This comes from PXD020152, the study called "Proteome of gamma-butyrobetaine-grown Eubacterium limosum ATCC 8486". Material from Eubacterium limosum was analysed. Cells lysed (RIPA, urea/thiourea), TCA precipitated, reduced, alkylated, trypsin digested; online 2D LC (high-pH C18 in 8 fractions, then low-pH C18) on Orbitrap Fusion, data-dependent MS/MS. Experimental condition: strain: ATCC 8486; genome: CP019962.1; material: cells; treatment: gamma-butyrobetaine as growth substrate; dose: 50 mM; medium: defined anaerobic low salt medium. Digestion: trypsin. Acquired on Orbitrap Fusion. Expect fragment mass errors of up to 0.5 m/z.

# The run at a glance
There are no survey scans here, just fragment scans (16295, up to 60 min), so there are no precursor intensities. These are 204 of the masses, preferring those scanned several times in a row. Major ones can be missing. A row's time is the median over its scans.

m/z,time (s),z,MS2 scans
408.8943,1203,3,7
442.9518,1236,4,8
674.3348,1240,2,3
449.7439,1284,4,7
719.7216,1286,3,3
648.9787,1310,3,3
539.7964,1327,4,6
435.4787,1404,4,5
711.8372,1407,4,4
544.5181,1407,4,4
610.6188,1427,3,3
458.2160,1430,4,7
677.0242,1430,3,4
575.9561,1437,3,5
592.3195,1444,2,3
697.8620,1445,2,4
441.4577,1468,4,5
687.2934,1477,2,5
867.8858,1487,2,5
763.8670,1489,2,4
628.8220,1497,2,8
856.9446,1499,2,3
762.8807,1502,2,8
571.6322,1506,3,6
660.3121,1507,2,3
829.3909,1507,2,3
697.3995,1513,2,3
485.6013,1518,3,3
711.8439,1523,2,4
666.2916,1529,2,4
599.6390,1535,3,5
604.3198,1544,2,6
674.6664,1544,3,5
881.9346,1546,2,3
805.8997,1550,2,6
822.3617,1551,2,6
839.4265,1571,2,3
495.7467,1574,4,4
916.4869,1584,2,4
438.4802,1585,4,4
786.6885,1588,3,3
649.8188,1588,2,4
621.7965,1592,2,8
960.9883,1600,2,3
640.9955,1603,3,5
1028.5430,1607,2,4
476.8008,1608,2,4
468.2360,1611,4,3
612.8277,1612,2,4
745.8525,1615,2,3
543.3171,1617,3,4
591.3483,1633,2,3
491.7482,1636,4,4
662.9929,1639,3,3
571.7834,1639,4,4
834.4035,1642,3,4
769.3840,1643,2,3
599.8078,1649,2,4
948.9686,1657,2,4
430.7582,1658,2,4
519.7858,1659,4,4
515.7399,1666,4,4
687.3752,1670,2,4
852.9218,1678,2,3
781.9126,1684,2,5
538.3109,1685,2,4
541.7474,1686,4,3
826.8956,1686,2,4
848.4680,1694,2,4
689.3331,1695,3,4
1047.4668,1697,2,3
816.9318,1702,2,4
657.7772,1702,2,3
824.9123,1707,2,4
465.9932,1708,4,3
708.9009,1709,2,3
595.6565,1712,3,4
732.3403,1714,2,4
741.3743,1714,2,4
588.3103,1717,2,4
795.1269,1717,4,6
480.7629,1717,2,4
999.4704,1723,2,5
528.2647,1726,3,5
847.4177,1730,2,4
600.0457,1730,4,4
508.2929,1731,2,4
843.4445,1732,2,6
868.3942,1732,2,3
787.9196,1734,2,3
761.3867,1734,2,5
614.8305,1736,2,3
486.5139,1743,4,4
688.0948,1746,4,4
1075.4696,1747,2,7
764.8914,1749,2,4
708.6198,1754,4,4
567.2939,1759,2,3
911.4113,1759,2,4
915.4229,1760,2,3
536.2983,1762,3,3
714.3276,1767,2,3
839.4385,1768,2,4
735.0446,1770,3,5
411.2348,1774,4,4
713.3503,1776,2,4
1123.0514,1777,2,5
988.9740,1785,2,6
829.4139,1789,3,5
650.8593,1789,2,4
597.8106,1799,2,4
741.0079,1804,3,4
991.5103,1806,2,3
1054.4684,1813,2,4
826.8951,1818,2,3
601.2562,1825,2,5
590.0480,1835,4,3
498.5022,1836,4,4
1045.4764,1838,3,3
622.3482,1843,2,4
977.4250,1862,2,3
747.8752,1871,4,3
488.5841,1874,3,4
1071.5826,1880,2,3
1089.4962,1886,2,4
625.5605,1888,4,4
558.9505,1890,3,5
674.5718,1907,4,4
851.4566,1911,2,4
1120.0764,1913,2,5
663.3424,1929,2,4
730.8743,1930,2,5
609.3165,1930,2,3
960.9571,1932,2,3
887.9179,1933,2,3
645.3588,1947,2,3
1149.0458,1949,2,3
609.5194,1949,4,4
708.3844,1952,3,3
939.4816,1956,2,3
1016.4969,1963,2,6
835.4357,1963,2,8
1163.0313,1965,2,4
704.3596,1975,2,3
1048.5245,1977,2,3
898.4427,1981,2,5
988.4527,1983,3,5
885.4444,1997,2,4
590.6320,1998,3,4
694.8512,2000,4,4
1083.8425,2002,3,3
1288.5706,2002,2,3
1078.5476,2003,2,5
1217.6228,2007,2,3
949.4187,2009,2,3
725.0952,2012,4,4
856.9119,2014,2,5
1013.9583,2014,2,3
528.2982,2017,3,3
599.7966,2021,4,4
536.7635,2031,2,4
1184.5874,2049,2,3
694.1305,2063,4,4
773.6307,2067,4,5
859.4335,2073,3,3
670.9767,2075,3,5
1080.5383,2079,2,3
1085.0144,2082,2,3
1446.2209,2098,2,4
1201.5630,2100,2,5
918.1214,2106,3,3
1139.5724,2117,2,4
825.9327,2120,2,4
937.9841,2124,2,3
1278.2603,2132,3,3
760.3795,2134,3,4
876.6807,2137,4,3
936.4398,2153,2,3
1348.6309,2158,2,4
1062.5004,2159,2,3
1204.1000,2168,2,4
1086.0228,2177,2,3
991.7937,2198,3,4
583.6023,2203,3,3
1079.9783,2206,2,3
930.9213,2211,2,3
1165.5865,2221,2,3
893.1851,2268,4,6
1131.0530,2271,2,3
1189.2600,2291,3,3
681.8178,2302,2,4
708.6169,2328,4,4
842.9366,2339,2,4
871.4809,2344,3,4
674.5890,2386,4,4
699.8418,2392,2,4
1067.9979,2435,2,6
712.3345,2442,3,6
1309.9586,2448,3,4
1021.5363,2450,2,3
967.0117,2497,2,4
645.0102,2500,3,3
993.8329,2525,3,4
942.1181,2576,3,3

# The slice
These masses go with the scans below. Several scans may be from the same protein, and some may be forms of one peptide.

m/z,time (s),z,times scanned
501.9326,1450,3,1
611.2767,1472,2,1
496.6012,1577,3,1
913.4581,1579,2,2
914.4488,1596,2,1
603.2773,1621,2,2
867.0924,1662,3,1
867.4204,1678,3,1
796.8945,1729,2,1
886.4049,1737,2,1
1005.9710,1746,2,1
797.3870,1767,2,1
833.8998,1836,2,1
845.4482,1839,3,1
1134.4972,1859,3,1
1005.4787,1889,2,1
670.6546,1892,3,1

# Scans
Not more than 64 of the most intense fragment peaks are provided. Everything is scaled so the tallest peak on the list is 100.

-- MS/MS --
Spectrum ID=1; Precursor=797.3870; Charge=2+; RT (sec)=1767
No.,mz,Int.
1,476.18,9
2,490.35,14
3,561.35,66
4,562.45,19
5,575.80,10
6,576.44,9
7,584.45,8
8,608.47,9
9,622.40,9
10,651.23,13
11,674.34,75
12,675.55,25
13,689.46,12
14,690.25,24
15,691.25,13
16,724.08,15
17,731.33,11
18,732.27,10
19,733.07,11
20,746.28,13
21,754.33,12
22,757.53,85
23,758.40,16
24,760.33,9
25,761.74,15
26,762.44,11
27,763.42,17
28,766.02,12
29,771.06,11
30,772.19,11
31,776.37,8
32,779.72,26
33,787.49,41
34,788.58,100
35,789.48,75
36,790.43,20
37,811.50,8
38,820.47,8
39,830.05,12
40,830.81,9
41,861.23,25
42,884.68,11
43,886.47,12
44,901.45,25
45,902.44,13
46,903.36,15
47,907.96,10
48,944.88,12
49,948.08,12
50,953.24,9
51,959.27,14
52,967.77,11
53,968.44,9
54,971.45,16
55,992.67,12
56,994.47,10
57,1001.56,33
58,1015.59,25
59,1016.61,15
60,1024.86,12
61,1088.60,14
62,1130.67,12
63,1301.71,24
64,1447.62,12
First choice: EYGNEN[Deamidated]VIIADDIK, probability 0.95
From: G5 domain-containing protein (B2M23_10575, A0AAC9W3D7)
Assigned peaks: 490.35: y4 | 561.35: y5 | 562.45: y5 isotope | 674.34: y6 | 690.25: b6-H2O | 733.07: y13^2+ | 787.49: y7 | 788.58: p-H2O^2+ | 886.47: y8 | 1001.56: y9 | 1015.59: b9-H2O | 1016.61: b9-H2O isotope | 1130.67: y10 | 1301.71: y12 | 1447.62: b13

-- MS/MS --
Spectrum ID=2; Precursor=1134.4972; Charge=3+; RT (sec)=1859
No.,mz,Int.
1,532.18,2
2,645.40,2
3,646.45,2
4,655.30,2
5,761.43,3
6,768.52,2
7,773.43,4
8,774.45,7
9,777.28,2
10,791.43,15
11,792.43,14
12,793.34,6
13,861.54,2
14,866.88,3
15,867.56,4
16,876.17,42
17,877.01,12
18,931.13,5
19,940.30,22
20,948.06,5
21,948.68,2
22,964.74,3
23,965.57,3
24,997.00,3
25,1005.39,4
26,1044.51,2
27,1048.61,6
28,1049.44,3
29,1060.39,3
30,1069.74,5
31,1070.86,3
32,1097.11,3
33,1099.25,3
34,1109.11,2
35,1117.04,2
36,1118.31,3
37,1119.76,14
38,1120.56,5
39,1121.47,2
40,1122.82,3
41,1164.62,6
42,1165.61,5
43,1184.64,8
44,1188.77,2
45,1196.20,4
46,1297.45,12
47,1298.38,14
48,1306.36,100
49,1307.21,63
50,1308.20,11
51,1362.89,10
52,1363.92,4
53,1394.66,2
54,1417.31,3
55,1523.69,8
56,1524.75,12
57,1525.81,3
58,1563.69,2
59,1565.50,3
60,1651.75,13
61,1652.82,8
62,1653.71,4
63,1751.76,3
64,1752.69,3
First choice: QYQEEIPFETEEQPTDELM[Oxidation]TGEEEEVQK, probability 0.90
From: G5 domain-containing protein (B2M23_10575, A0AAC9W3D7)
Assigned peaks: 761.43: y6 | 773.43: b6-H2O | 774.45: b6-NH3 | 791.43: b6 | 876.17: y15^2+ | 940.30: y16^2+ | 1048.61: y9 | 1049.44: y9 isotope | 1119.76: y19^2+ | 1164.62: b9 | 1165.61: b9 isotope | 1297.45: y22-H2O^2+ or y22-NH3^2+ | 1306.36: y22^2+ | 1362.89: y23^2+ | 1394.66: b11 | 1523.69: b12 | 1651.75: b13 | 1652.82: b13 isotope

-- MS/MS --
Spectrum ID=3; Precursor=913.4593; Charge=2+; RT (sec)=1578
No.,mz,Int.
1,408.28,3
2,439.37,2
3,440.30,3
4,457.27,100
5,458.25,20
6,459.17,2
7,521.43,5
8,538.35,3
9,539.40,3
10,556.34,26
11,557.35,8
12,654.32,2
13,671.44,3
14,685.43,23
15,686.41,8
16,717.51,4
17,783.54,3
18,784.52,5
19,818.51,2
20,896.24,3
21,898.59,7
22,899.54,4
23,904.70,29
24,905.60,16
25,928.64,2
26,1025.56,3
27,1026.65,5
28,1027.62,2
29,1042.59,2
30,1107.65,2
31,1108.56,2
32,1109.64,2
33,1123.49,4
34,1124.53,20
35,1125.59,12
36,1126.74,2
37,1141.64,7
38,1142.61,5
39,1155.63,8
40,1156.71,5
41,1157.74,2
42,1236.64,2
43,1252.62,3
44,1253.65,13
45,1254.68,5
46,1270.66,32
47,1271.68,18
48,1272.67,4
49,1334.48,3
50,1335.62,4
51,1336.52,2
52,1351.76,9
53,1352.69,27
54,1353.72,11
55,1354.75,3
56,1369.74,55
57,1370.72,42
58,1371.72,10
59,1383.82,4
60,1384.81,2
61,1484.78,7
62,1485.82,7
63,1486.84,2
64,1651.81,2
First choice: QNVTIDEQNVEVPNAR, probability 0.99
From: G5 domain-containing protein (B2M23_10575, A0AAC9W3D7)
Assigned peaks: 439.37: y4-H2O | 440.30: y4-NH3 | 457.27: y4 | 458.25: y4 isotope | 556.34: y5 or b5 | 654.32: b6-NH3 | 671.44: b6 | 685.43: y6 | 686.41: y6 isotope | 784.52: y7 | 898.59: y8 | 899.54: y8 isotope | 904.70: p-H2O^2+ | 928.64: b8 | 1025.56: b9-NH3 | 1026.65: y9 | 1027.62: y9 isotope | 1042.59: b9 | 1124.53: b10-NH3 | 1125.59: b10-NH3 isotope | 1141.64: b10 | 1142.61: b10 isotope | 1155.63: y10 | 1156.71: y10 isotope | 1253.65: b11-NH3 or y11-NH3 | 1270.66: y11 | 1271.68: y11 isotope | 1351.76: b12-H2O | 1352.69: b12-NH3 | 1353.72: b12-NH3 isotope | 1369.74: b12 | 1370.72: b12 isotope | 1383.82: y12 | 1384.81: y12 isotope | 1484.78: y13 | 1485.82: y13 isotope | 1651.81: b15

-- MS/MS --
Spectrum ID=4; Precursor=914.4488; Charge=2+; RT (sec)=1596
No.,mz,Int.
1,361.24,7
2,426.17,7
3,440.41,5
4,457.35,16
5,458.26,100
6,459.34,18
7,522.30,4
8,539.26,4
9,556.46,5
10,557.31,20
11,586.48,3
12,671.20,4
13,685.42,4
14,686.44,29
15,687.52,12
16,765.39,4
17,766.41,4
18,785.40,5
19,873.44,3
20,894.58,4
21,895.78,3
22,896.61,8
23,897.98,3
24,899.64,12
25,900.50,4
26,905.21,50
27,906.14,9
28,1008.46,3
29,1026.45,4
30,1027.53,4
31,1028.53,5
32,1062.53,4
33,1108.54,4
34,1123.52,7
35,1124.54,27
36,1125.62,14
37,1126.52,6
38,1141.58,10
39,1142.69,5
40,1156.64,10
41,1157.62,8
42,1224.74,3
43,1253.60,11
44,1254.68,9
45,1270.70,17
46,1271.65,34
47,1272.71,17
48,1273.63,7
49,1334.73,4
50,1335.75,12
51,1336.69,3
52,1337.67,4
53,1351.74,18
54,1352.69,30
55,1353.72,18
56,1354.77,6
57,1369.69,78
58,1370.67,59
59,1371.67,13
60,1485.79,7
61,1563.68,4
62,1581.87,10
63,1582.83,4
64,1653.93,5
First choice: QNVTIDEQNVEVPDAR selected as M+1, probability 0.99
From: G5 domain-containing protein (B2M23_10575, A0AAC9W3D7) (or a close relative)
Assigned peaks: 361.24: y3 | 426.17: b4-NH3 | 440.41: y4-H2O | 458.26: y4 | 459.34: y4 isotope | 539.26: b5-NH3 | 556.46: b5 | 557.31: y5 | 686.44: y6 | 687.52: y6 isotope | 785.40: y7 | 899.64: y8 | 905.21: p-H2O^2+ | 1027.53: y9 | 1123.52: b10-H2O | 1124.54: b10-NH3 | 1125.62: b10-NH3 isotope | 1141.58: b10 | 1142.69: b10 isotope | 1156.64: y10 | 1157.62: y10 isotope | 1253.60: b11-NH3 or y11-H2O | 1270.70: b11 | 1271.65: y11 | 1272.71: y11 isotope | 1351.74: b12-H2O | 1352.69: b12-NH3 | 1353.72: b12-NH3 isotope | 1369.69: b12 | 1370.67: b12 isotope | 1485.79: y13 | 1581.87: b14 | 1582.83: b14 isotope

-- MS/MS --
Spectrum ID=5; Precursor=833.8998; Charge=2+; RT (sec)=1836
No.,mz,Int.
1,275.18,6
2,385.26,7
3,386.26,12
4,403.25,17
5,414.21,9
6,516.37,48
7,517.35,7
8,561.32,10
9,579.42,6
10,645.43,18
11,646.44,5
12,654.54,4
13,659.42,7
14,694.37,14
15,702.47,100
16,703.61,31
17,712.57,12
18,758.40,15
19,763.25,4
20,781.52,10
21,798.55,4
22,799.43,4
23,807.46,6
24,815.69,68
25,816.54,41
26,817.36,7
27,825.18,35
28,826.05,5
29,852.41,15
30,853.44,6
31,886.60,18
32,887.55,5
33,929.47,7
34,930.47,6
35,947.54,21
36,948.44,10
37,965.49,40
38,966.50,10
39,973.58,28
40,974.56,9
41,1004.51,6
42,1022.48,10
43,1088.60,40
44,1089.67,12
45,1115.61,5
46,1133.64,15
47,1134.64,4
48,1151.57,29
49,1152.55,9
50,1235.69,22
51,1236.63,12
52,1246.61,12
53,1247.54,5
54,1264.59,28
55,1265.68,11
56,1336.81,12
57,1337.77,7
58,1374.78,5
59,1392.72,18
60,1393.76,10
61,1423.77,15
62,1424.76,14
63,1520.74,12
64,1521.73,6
First choice: DQSTFDSALGELQQK, probability 0.99
From: G5 domain-containing protein (B2M23_10575, A0AAC9W3D7)
Assigned peaks: 275.18: y2 | 385.26: y3-H2O | 386.26: y3-NH3 | 403.25: y3 | 414.21: b4-H2O | 516.37: y4 | 517.35: y4 isotope | 561.32: b5-H2O | 579.42: b5 | 645.43: y5 | 646.44: y5 isotope | 694.37: b6 | 702.47: y6 | 703.61: y6 isotope | 712.57: y13^2+ | 763.25: b7-H2O | 798.55: y7-NH3 | 815.69: y7 | 816.54: y7 isotope | 825.18: p-H2O^2+ | 852.41: b8 | 853.44: b8 isotope | 886.60: y8 | 887.55: y8 isotope | 947.54: b9-H2O | 965.49: b9 | 966.50: b9 isotope | 973.58: y9 | 974.56: y9 isotope | 1004.51: b10-H2O | 1022.48: b10 | 1088.60: y10 | 1089.67: y10 isotope | 1151.57: b11 | 1152.55: b11 isotope | 1235.69: y11 | 1236.63: y11 isotope | 1246.61: b12-H2O | 1264.59: b12 | 1265.68: b12 isotope | 1336.81: y12 | 1337.77: y12 isotope | 1374.78: b13-H2O | 1392.72: b13 | 1393.76: b13 isotope | 1423.77: y13 | 1424.76: y13 isotope | 1520.74: b14 | 1521.73: b14 isotope

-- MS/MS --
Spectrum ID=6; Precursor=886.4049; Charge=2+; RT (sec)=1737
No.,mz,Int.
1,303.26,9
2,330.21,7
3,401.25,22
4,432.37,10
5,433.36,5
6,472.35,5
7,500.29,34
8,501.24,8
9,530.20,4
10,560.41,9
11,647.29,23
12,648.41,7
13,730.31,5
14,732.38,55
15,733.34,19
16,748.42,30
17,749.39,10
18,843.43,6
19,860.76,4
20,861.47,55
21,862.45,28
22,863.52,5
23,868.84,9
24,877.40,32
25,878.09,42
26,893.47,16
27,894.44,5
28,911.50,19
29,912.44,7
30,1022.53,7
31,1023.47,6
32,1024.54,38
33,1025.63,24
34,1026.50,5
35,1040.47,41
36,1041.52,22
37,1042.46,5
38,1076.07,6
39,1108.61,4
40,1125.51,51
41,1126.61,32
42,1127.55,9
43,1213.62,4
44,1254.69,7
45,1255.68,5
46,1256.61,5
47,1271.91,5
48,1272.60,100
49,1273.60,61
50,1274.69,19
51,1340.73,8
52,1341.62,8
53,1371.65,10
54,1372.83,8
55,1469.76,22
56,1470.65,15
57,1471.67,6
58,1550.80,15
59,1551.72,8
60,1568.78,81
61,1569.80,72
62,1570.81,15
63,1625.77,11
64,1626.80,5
First choice: DVDAVFTYEN[Deamidated]GQEVGK, probability 0.90
From: G5 domain-containing protein (B2M23_10575, A0AAC9W3D7)
Assigned peaks: 303.26: y3 | 330.21: b3 | 401.25: b4 | 432.37: y4 | 472.35: a5 | 500.29: b5 | 501.24: b5 isotope | 560.41: y5 | 647.29: b6 | 648.41: b6 isotope | 730.31: b7-H2O | 732.38: y7 | 733.34: y7 isotope | 748.42: b7 | 749.39: b7 isotope | 843.43: y8-H2O | 861.47: y8 | 862.45: y8 isotope | 877.40: p-H2O^2+ | 893.47: b8-H2O | 894.44: b8-H2O isotope | 911.50: b8 | 912.44: b8 isotope | 1022.53: b9-H2O | 1023.47: b9-H2O isotope | 1024.54: y9 | 1025.63: y9 isotope | 1040.47: b9 | 1041.52: b9 isotope | 1108.61: y10-NH3 | 1125.51: y10 | 1126.61: y10 isotope | 1254.69: y11-H2O | 1272.60: y11 | 1273.60: y11 isotope | 1340.73: b12 | 1341.62: b12 isotope | 1371.65: y12 | 1372.83: y12 isotope | 1469.76: b13 | 1470.65: b13 isotope | 1550.80: b14-H2O | 1568.78: b14 | 1569.80: b14 isotope | 1625.77: b15 | 1626.80: b15 isotope

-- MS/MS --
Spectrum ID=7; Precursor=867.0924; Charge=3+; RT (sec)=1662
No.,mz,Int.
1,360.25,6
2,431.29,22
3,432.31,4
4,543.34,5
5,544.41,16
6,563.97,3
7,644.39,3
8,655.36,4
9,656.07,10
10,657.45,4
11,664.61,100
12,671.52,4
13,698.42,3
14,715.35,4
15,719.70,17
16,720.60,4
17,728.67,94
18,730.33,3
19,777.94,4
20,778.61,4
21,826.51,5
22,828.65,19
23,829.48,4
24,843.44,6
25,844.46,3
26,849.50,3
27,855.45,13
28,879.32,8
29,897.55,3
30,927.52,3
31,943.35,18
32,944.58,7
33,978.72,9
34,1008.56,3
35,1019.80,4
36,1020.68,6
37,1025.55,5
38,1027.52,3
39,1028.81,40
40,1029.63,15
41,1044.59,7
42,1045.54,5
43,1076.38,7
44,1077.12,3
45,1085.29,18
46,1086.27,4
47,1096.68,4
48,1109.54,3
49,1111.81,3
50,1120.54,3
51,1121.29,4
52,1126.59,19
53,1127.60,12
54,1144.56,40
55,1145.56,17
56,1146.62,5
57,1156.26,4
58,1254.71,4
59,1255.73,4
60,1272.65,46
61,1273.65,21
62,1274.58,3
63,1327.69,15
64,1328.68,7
First choice: EGNEITAQTTVQPGETDGNLIAANR, probability 0.99
From: G5 domain-containing protein (B2M23_10575, A0AAC9W3D7)
Assigned peaks: 360.25: y3 | 431.29: y4 | 432.31: y4 isotope | 543.34: b5 | 544.41: y5 | 644.39: b6 | 657.45: y6 | 664.61: y13^2+ | 698.42: b7-NH3 | 715.35: b7 | 728.67: y14^2+ | 777.94: y15^2+ | 828.65: y16^2+ or y8 | 843.44: b8 | 844.46: b8 isotope | 879.32: y17^2+ | 927.52: b9-NH3 | 943.35: y18^2+ or y9 | 978.72: y19^2+ | 1028.81: b20^2+ or y20^2+ | 1044.59: y10 | 1085.29: b21^2+ | 1120.54: b22^2+ | 1126.59: b11-H2O | 1144.56: b11 | 1145.56: b11 isotope | 1156.26: b23^2+ | 1272.65: b12 | 1273.65: b12 isotope | 1327.69: y13 | 1328.68: y13 isotope

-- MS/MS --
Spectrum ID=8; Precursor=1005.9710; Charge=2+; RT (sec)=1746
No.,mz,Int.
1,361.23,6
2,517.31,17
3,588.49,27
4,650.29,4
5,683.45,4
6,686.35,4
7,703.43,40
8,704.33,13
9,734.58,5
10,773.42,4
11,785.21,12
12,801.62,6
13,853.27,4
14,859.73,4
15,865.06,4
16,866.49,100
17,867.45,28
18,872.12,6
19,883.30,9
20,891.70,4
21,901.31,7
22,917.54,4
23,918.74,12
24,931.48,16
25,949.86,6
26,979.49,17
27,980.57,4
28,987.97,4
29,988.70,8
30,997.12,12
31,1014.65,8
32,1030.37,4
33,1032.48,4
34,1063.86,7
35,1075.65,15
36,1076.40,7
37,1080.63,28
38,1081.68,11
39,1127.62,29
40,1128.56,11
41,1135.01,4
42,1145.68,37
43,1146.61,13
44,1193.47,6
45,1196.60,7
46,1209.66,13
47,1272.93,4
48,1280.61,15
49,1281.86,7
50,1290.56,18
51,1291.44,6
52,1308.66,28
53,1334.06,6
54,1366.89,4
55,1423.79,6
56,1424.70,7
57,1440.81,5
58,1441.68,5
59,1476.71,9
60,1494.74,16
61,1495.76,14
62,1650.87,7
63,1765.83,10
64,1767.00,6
First choice: LDVDQC[Carbamidomethyl]AETIYN[Deamidated]AGVDVK, probability 0.99
From: G5 domain-containing protein (B2M23_10575, A0AAC9W3D7)
Assigned peaks: 361.23: y3 | 517.31: y5 | 588.49: y6 | 686.35: y7-NH3 | 703.43: y7 | 704.33: y7 isotope | 785.21: y14^2+ | 866.49: y8 | 867.45: y8 isotope | 931.48: b8 | 979.49: y9 | 980.57: y9 isotope | 997.12: p-H2O^2+ | 1032.48: b9 | 1080.63: y10 | 1081.68: y10 isotope | 1127.62: b10-H2O | 1145.68: b10 | 1146.61: b10 isotope | 1209.66: y11 | 1280.61: y12 | 1290.56: b11-H2O | 1291.44: b11-H2O isotope | 1308.66: b11 | 1440.81: y13 | 1441.68: y13 isotope | 1476.71: b13-H2O | 1494.74: b13 | 1495.76: b13 isotope | 1650.87: b15 | 1765.83: b16 | 1767.00: b16 isotope

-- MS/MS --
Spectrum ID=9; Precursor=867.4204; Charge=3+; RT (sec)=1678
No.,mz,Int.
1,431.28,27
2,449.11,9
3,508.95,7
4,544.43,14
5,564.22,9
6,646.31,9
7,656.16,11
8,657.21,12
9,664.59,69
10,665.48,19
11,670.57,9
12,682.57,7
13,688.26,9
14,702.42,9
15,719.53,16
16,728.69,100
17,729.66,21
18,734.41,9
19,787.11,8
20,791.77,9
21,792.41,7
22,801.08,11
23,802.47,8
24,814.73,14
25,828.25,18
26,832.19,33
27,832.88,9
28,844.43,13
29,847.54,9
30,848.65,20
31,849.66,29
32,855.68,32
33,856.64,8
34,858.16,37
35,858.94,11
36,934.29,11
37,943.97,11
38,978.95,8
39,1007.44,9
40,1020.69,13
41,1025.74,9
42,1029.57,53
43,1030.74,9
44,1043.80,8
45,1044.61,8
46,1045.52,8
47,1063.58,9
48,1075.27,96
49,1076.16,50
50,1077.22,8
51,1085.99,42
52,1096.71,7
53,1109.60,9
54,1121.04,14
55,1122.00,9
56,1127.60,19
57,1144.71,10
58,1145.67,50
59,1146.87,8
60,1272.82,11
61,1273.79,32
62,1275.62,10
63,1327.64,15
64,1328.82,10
Compared with scan 7, this peptide measures about 0.98 Da heavier. The peaks in common include scan 7's y4, y5, y13, y13^2+, y14^2+ and y19^2+.
First choice: EGNEITAQ[Deamidated]TTVQPGETDGNLIAANR, probability 0.70; or EGNEITAQTTVQ[Deamidated]PGETDGNLIAANR, probability 0.10; or EGN[Deamidated]EITAQTTVQPGETDGNLIAANR, probability 0.05
From: G5 domain-containing protein (B2M23_10575, A0AAC9W3D7)
Assigned peaks, taking the likeliest candidate: 431.28: y4 | 544.43: y5 | 664.59: y13^2+ | 728.69: y14^2+ | 844.43: b8 | 978.95: y19^2+ | 1085.99: y21^2+ or b21^2+ | 1121.04: b22^2+ | 1127.60: b11-H2O | 1145.67: b11 | 1273.79: b12 | 1327.64: y13 | 1328.82: y13 isotope

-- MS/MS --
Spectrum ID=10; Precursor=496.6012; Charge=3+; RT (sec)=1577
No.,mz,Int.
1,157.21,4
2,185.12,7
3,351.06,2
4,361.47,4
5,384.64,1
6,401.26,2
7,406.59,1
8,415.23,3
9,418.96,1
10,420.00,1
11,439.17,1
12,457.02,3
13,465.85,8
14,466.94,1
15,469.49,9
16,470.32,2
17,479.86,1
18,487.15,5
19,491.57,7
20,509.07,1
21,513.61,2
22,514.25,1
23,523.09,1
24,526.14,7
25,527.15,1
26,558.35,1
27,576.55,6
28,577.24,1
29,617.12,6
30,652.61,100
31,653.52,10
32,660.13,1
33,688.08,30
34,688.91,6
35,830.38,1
First choice: LAAMNADKDLNALK, probability 0.90
From: G5 domain-containing protein (B2M23_10575, A0AAC9W3D7)
Assigned peaks: 157.21: a2 | 185.12: b2 | 465.85: b9^2+ | 617.12: y11^2+ | 652.61: y12^2+ | 688.08: y13^2+

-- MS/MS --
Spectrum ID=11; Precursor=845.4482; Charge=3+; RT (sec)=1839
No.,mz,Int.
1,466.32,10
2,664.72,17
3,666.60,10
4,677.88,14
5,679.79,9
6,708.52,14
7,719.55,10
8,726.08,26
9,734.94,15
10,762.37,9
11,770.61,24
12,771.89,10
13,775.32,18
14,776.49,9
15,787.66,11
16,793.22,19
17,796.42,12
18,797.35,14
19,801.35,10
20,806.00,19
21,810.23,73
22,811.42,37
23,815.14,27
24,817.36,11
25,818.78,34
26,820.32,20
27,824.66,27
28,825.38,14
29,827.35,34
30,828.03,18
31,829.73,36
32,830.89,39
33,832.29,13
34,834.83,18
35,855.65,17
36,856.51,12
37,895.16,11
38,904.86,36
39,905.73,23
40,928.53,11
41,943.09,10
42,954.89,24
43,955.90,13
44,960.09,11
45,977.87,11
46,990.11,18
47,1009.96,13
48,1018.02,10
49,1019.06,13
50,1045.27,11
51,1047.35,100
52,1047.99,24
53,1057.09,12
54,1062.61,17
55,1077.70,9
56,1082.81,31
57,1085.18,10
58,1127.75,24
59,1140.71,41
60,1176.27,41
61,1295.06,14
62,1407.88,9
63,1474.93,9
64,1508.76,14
First choice: unassigned

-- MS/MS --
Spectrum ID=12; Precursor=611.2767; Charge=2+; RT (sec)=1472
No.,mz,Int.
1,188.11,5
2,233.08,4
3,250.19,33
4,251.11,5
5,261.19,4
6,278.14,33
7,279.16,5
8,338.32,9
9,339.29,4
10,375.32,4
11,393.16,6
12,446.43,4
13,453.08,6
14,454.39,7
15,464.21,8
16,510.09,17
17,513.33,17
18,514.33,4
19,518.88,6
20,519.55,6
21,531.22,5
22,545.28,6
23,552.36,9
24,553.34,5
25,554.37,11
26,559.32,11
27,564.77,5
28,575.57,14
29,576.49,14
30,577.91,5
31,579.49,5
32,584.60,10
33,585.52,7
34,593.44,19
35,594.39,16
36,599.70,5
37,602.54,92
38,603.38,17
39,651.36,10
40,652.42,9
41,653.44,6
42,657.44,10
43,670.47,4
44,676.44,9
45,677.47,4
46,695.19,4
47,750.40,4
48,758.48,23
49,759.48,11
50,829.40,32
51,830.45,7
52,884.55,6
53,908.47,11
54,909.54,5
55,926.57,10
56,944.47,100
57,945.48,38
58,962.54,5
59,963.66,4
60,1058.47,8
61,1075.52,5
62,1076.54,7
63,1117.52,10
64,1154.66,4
First choice: NYDATM[Oxidation]SYLK, probability 0.99
From: G5 domain-containing protein (B2M23_10575, A0AAC9W3D7)
Assigned peaks: 250.19: a2 | 261.19: b2-NH3 | 278.14: b2 | 375.32: b3-H2O | 393.16: b3 | 464.21: b4 | 510.09: y4 | 554.37: y9^2+ | 602.54: p-H2O^2+ | 657.44: y5 | 695.19: b6-NH3 | 758.48: y6 | 759.48: y6 isotope | 829.40: y7 | 830.45: y7 isotope | 926.57: y8-H2O | 944.47: y8 | 945.48: y8 isotope | 962.54: b8 | 963.66: b8 isotope | 1058.47: b9-NH3 | 1075.52: b9

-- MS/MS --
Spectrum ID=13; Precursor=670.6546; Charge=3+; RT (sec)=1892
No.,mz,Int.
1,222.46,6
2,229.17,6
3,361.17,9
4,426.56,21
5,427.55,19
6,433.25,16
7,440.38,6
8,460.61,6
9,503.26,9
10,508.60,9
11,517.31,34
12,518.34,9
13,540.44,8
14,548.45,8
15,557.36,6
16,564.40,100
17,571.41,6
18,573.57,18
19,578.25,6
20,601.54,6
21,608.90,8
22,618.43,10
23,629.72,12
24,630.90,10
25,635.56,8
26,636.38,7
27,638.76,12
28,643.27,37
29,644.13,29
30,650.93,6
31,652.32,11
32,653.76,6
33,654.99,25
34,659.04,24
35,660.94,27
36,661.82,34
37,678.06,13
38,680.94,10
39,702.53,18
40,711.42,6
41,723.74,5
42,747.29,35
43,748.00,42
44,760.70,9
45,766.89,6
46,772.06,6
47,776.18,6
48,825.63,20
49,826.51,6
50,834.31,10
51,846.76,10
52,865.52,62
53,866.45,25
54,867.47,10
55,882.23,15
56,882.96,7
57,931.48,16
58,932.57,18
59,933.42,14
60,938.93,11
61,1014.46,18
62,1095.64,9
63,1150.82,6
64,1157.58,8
Compared with scan 8, the neutral mass is about 0.99 Da lighter. Shared peaks include scan 8's b8, y3 and y5.
First choice: LDVDQC[Carbamidomethyl]AETIYNAGVDVK, probability 0.90
From: G5 domain-containing protein (B2M23_10575, A0AAC9W3D7)
Assigned peaks: 229.17: b2 | 361.17: y3 | 433.25: y8^2+ | 517.31: y5 | 518.34: y5 isotope | 540.44: y10^2+ | 564.40: b10-H2O^2+ | 573.57: b10^2+ | 654.99: b11^2+ | 702.53: y7 | 711.42: y13-H2O^2+ | 747.29: b13^2+ | 766.89: b14-H2O^2+ | 825.63: b15^2+ | 865.52: y8 | 866.45: y8 isotope | 931.48: b8 | 932.57: b17^2+ | 1014.46: b9-H2O

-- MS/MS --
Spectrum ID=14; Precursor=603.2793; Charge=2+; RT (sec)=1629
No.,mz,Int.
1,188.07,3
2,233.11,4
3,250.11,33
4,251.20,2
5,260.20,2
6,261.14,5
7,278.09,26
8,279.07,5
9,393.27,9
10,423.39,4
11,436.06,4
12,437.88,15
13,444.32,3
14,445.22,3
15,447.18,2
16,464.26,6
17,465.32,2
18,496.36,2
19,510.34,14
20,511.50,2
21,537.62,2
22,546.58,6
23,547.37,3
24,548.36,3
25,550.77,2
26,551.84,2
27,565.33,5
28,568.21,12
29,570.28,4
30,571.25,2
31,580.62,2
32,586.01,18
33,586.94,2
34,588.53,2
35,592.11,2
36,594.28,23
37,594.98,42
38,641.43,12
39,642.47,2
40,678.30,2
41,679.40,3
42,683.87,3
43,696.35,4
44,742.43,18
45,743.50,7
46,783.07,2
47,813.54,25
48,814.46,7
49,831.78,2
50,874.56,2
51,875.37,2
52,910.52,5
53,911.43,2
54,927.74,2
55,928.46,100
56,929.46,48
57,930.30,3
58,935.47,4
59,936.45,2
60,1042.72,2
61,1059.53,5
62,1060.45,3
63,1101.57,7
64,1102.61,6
Relative to scan 12, this peptide measures about 15.99 Da lighter. Shared peaks include that scan's b2, b3, b4 and y4. Moved by the same mass: scan 12's b9 to 1059.53, y5 to 641.43, y6 to 742.43, y7 to 813.54, y8 to 928.46.
First choice: NYDATMSYLK, probability 0.99
From: G5 domain-containing protein (B2M23_10575, A0AAC9W3D7)
Assigned peaks: 250.11: a2 | 261.14: b2-NH3 | 278.09: b2 | 393.27: b3 | 423.39: y3 | 464.26: b4 | 465.32: b4 isotope | 510.34: y4 | 511.50: y4 isotope | 548.36: b5-NH3 | 565.33: b5 | 594.28: p-H2O^2+ | 641.43: y5 | 642.47: y5 isotope | 678.30: b6-H2O | 679.40: b6-NH3 | 696.35: b6 | 742.43: y6 | 743.50: y6 isotope | 813.54: y7 | 814.46: y7 isotope | 910.52: y8-H2O | 928.46: y8 | 929.46: y8 isotope | 1059.53: b9 | 1060.45: b9 isotope

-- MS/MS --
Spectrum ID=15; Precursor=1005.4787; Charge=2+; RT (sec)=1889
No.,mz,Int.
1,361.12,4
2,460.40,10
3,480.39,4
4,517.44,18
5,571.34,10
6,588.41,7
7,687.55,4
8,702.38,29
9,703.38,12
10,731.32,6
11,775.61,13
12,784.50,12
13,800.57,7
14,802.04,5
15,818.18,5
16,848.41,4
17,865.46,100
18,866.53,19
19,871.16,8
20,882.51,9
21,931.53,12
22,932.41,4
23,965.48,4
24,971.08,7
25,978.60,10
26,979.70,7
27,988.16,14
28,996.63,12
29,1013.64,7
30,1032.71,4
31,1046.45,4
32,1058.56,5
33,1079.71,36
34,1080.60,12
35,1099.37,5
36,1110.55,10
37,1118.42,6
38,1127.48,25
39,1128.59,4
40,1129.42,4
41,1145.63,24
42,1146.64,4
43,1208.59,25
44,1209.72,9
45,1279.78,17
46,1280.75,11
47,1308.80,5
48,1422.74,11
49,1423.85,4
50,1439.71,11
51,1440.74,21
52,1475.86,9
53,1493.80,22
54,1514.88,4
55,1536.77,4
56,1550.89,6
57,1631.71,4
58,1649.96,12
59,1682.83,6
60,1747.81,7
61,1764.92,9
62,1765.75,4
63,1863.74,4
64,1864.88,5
Same neutral mass as scan 13, at another charge and at about the same time. The peaks in common include that scan's b8, y5, y7 and y8.
First choice: LDVDQC[Carbamidomethyl]AETIYNAGVDVK, probability 0.99
From: G5 domain-containing protein (B2M23_10575, A0AAC9W3D7)
Assigned peaks: 460.40: y4 | 517.44: y5 | 571.34: b5 | 588.41: y6 | 702.38: y7 | 731.32: b6 | 775.61: y14-H2O^2+ | 784.50: b7-H2O or y14^2+ | 865.46: y8 | 866.53: y8 isotope | 882.51: y16-H2O^2+ | 931.53: b8 | 932.41: b8 isotope | 978.60: y9 | 979.70: y9 isotope | 996.63: p-H2O^2+ | 1032.71: b9 | 1079.71: y10 | 1080.60: y10 isotope | 1145.63: b10 | 1146.64: b10 isotope | 1208.59: y11 | 1209.72: y11 isotope | 1279.78: y12 | 1280.75: y12 isotope | 1308.80: b11 | 1422.74: b12 | 1423.85: b12 isotope | 1439.71: y13 | 1475.86: b13-H2O | 1493.80: b13 | 1631.71: b15-H2O | 1649.96: b15 | 1682.83: y15 | 1747.81: b16-NH3 | 1764.92: b16 | 1765.75: b16 isotope

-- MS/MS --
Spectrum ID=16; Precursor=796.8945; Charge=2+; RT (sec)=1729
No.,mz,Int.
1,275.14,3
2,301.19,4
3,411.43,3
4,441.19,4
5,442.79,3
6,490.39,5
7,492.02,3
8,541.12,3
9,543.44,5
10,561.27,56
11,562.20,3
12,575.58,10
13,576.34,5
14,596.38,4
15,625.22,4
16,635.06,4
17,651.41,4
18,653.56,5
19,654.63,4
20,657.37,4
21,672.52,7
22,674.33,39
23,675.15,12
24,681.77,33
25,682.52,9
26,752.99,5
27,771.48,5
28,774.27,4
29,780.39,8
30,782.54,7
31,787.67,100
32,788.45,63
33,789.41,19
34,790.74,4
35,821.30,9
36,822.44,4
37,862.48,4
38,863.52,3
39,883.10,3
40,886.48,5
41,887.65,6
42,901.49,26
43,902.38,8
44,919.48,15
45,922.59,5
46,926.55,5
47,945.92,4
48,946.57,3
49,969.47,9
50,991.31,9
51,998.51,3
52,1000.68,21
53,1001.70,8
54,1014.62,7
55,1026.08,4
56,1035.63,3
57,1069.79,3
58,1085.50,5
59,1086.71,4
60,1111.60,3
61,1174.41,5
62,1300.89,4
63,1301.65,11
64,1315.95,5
Compared with scan 1, this peptide measures about 0.98 Da lighter. The peaks in common include that scan's y4, y5, y6 and y8.
First choice: EYGNENVIIADDIK, probability 0.99
From: G5 domain-containing protein (B2M23_10575, A0AAC9W3D7)
Assigned peaks: 275.14: b2-H2O | 490.39: y4 | 561.27: y5 | 562.20: y5 isotope | 657.37: y6-NH3 | 674.33: y6 | 675.15: y6 isotope | 886.48: y8 | 901.49: b8-H2O | 902.38: b8-H2O isotope | 919.48: b8 | 1000.68: y9 | 1001.70: y9 isotope | 1014.62: b9-H2O | 1085.50: b10-H2O | 1111.60: y10-H2O

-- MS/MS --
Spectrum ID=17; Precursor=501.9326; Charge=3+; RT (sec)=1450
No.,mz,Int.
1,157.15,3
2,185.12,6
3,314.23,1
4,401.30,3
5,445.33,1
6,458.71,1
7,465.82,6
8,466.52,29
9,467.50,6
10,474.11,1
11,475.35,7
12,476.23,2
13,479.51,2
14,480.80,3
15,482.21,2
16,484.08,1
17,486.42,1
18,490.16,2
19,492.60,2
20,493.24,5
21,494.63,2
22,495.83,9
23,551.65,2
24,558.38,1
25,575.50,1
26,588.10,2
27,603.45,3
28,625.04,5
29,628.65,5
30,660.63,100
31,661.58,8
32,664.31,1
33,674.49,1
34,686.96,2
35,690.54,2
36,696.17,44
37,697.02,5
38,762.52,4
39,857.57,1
Relative to scan 10, the neutral mass is about 15.99 Da heavier. Shared peaks include scan 10's b2. Shifted by that mass, divided by the ion's charge: scan 10's y11^2+ to 625.04, y12^2+ to 660.63, y13^2+ to 696.17.
First choice: LAAM[Oxidation]NADKDLNALK, probability 0.60; or LASMNADKDLNALK, probability 0.40
From: G5 domain-containing protein (B2M23_10575, A0AAC9W3D7), if the peptide is right
Assigned peaks, taking the likeliest candidate: 157.15: a2 | 185.12: b2 | 401.30: y7^2+ | 495.83: p-H2O^3+ | 625.04: y11^2+ | 660.63: y12^2+ | 696.17: y13^2+

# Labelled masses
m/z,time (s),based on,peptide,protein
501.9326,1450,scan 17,LAAM[Oxidation]NADKDLNALK (uncertain),"G5 domain-containing protein (A0AAC9W3D7), if the peptide is right"
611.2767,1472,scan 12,NYDATM[Oxidation]SYLK,G5 domain-containing protein (A0AAC9W3D7)
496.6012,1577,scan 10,LAAMNADKDLNALK,G5 domain-containing protein (A0AAC9W3D7)
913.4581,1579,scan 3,QNVTIDEQNVEVPNAR,G5 domain-containing protein (A0AAC9W3D7)
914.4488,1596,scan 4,QNVTIDEQNVEVPDAR selected as M+1,G5 domain-containing protein (A0AAC9W3D7) (or a close relative)
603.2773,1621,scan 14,NYDATMSYLK,G5 domain-containing protein (A0AAC9W3D7)
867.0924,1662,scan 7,EGNEITAQTTVQPGETDGNLIAANR,G5 domain-containing protein (A0AAC9W3D7)
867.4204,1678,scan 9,EGNEITAQ[Deamidated]TTVQPGETDGNLIAANR (site uncertain),G5 domain-containing protein (A0AAC9W3D7)
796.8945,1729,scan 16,EYGNENVIIADDIK,G5 domain-containing protein (A0AAC9W3D7)
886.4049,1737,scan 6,DVDAVFTYEN[Deamidated]GQEVGK,G5 domain-containing protein (A0AAC9W3D7)
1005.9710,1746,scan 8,LDVDQC[Carbamidomethyl]AETIYN[Deamidated]AGVDVK,G5 domain-containing protein (A0AAC9W3D7)
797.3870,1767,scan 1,EYGNEN[Deamidated]VIIADDIK,G5 domain-containing protein (A0AAC9W3D7)
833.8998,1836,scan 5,DQSTFDSALGELQQK,G5 domain-containing protein (A0AAC9W3D7)
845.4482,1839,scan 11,not assigned,-
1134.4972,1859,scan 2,QYQEEIPFETEEQPTDELM[Oxidation]TGEEEEVQK,G5 domain-containing protein (A0AAC9W3D7)
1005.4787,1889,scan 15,LDVDQC[Carbamidomethyl]AETIYNAGVDVK,G5 domain-containing protein (A0AAC9W3D7)
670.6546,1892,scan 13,LDVDQC[Carbamidomethyl]AETIYNAGVDVK,G5 domain-containing protein (A0AAC9W3D7)

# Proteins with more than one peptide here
- Scans 1, 2, 3, 4, 5, 6, 7, 8, 9, 10, 12, 13, 14, 15 and 16: 10 peptides of G5 domain-containing protein (B2M23_10575, A0AAC9W3D7). These scans cover residues 75-89, 93-106, 117-134, 182-232, 239-252, 275-302 and 309-324 of its 492 residues. 1 of the peptides could also come from a close relative. Scan 17 may belong here too.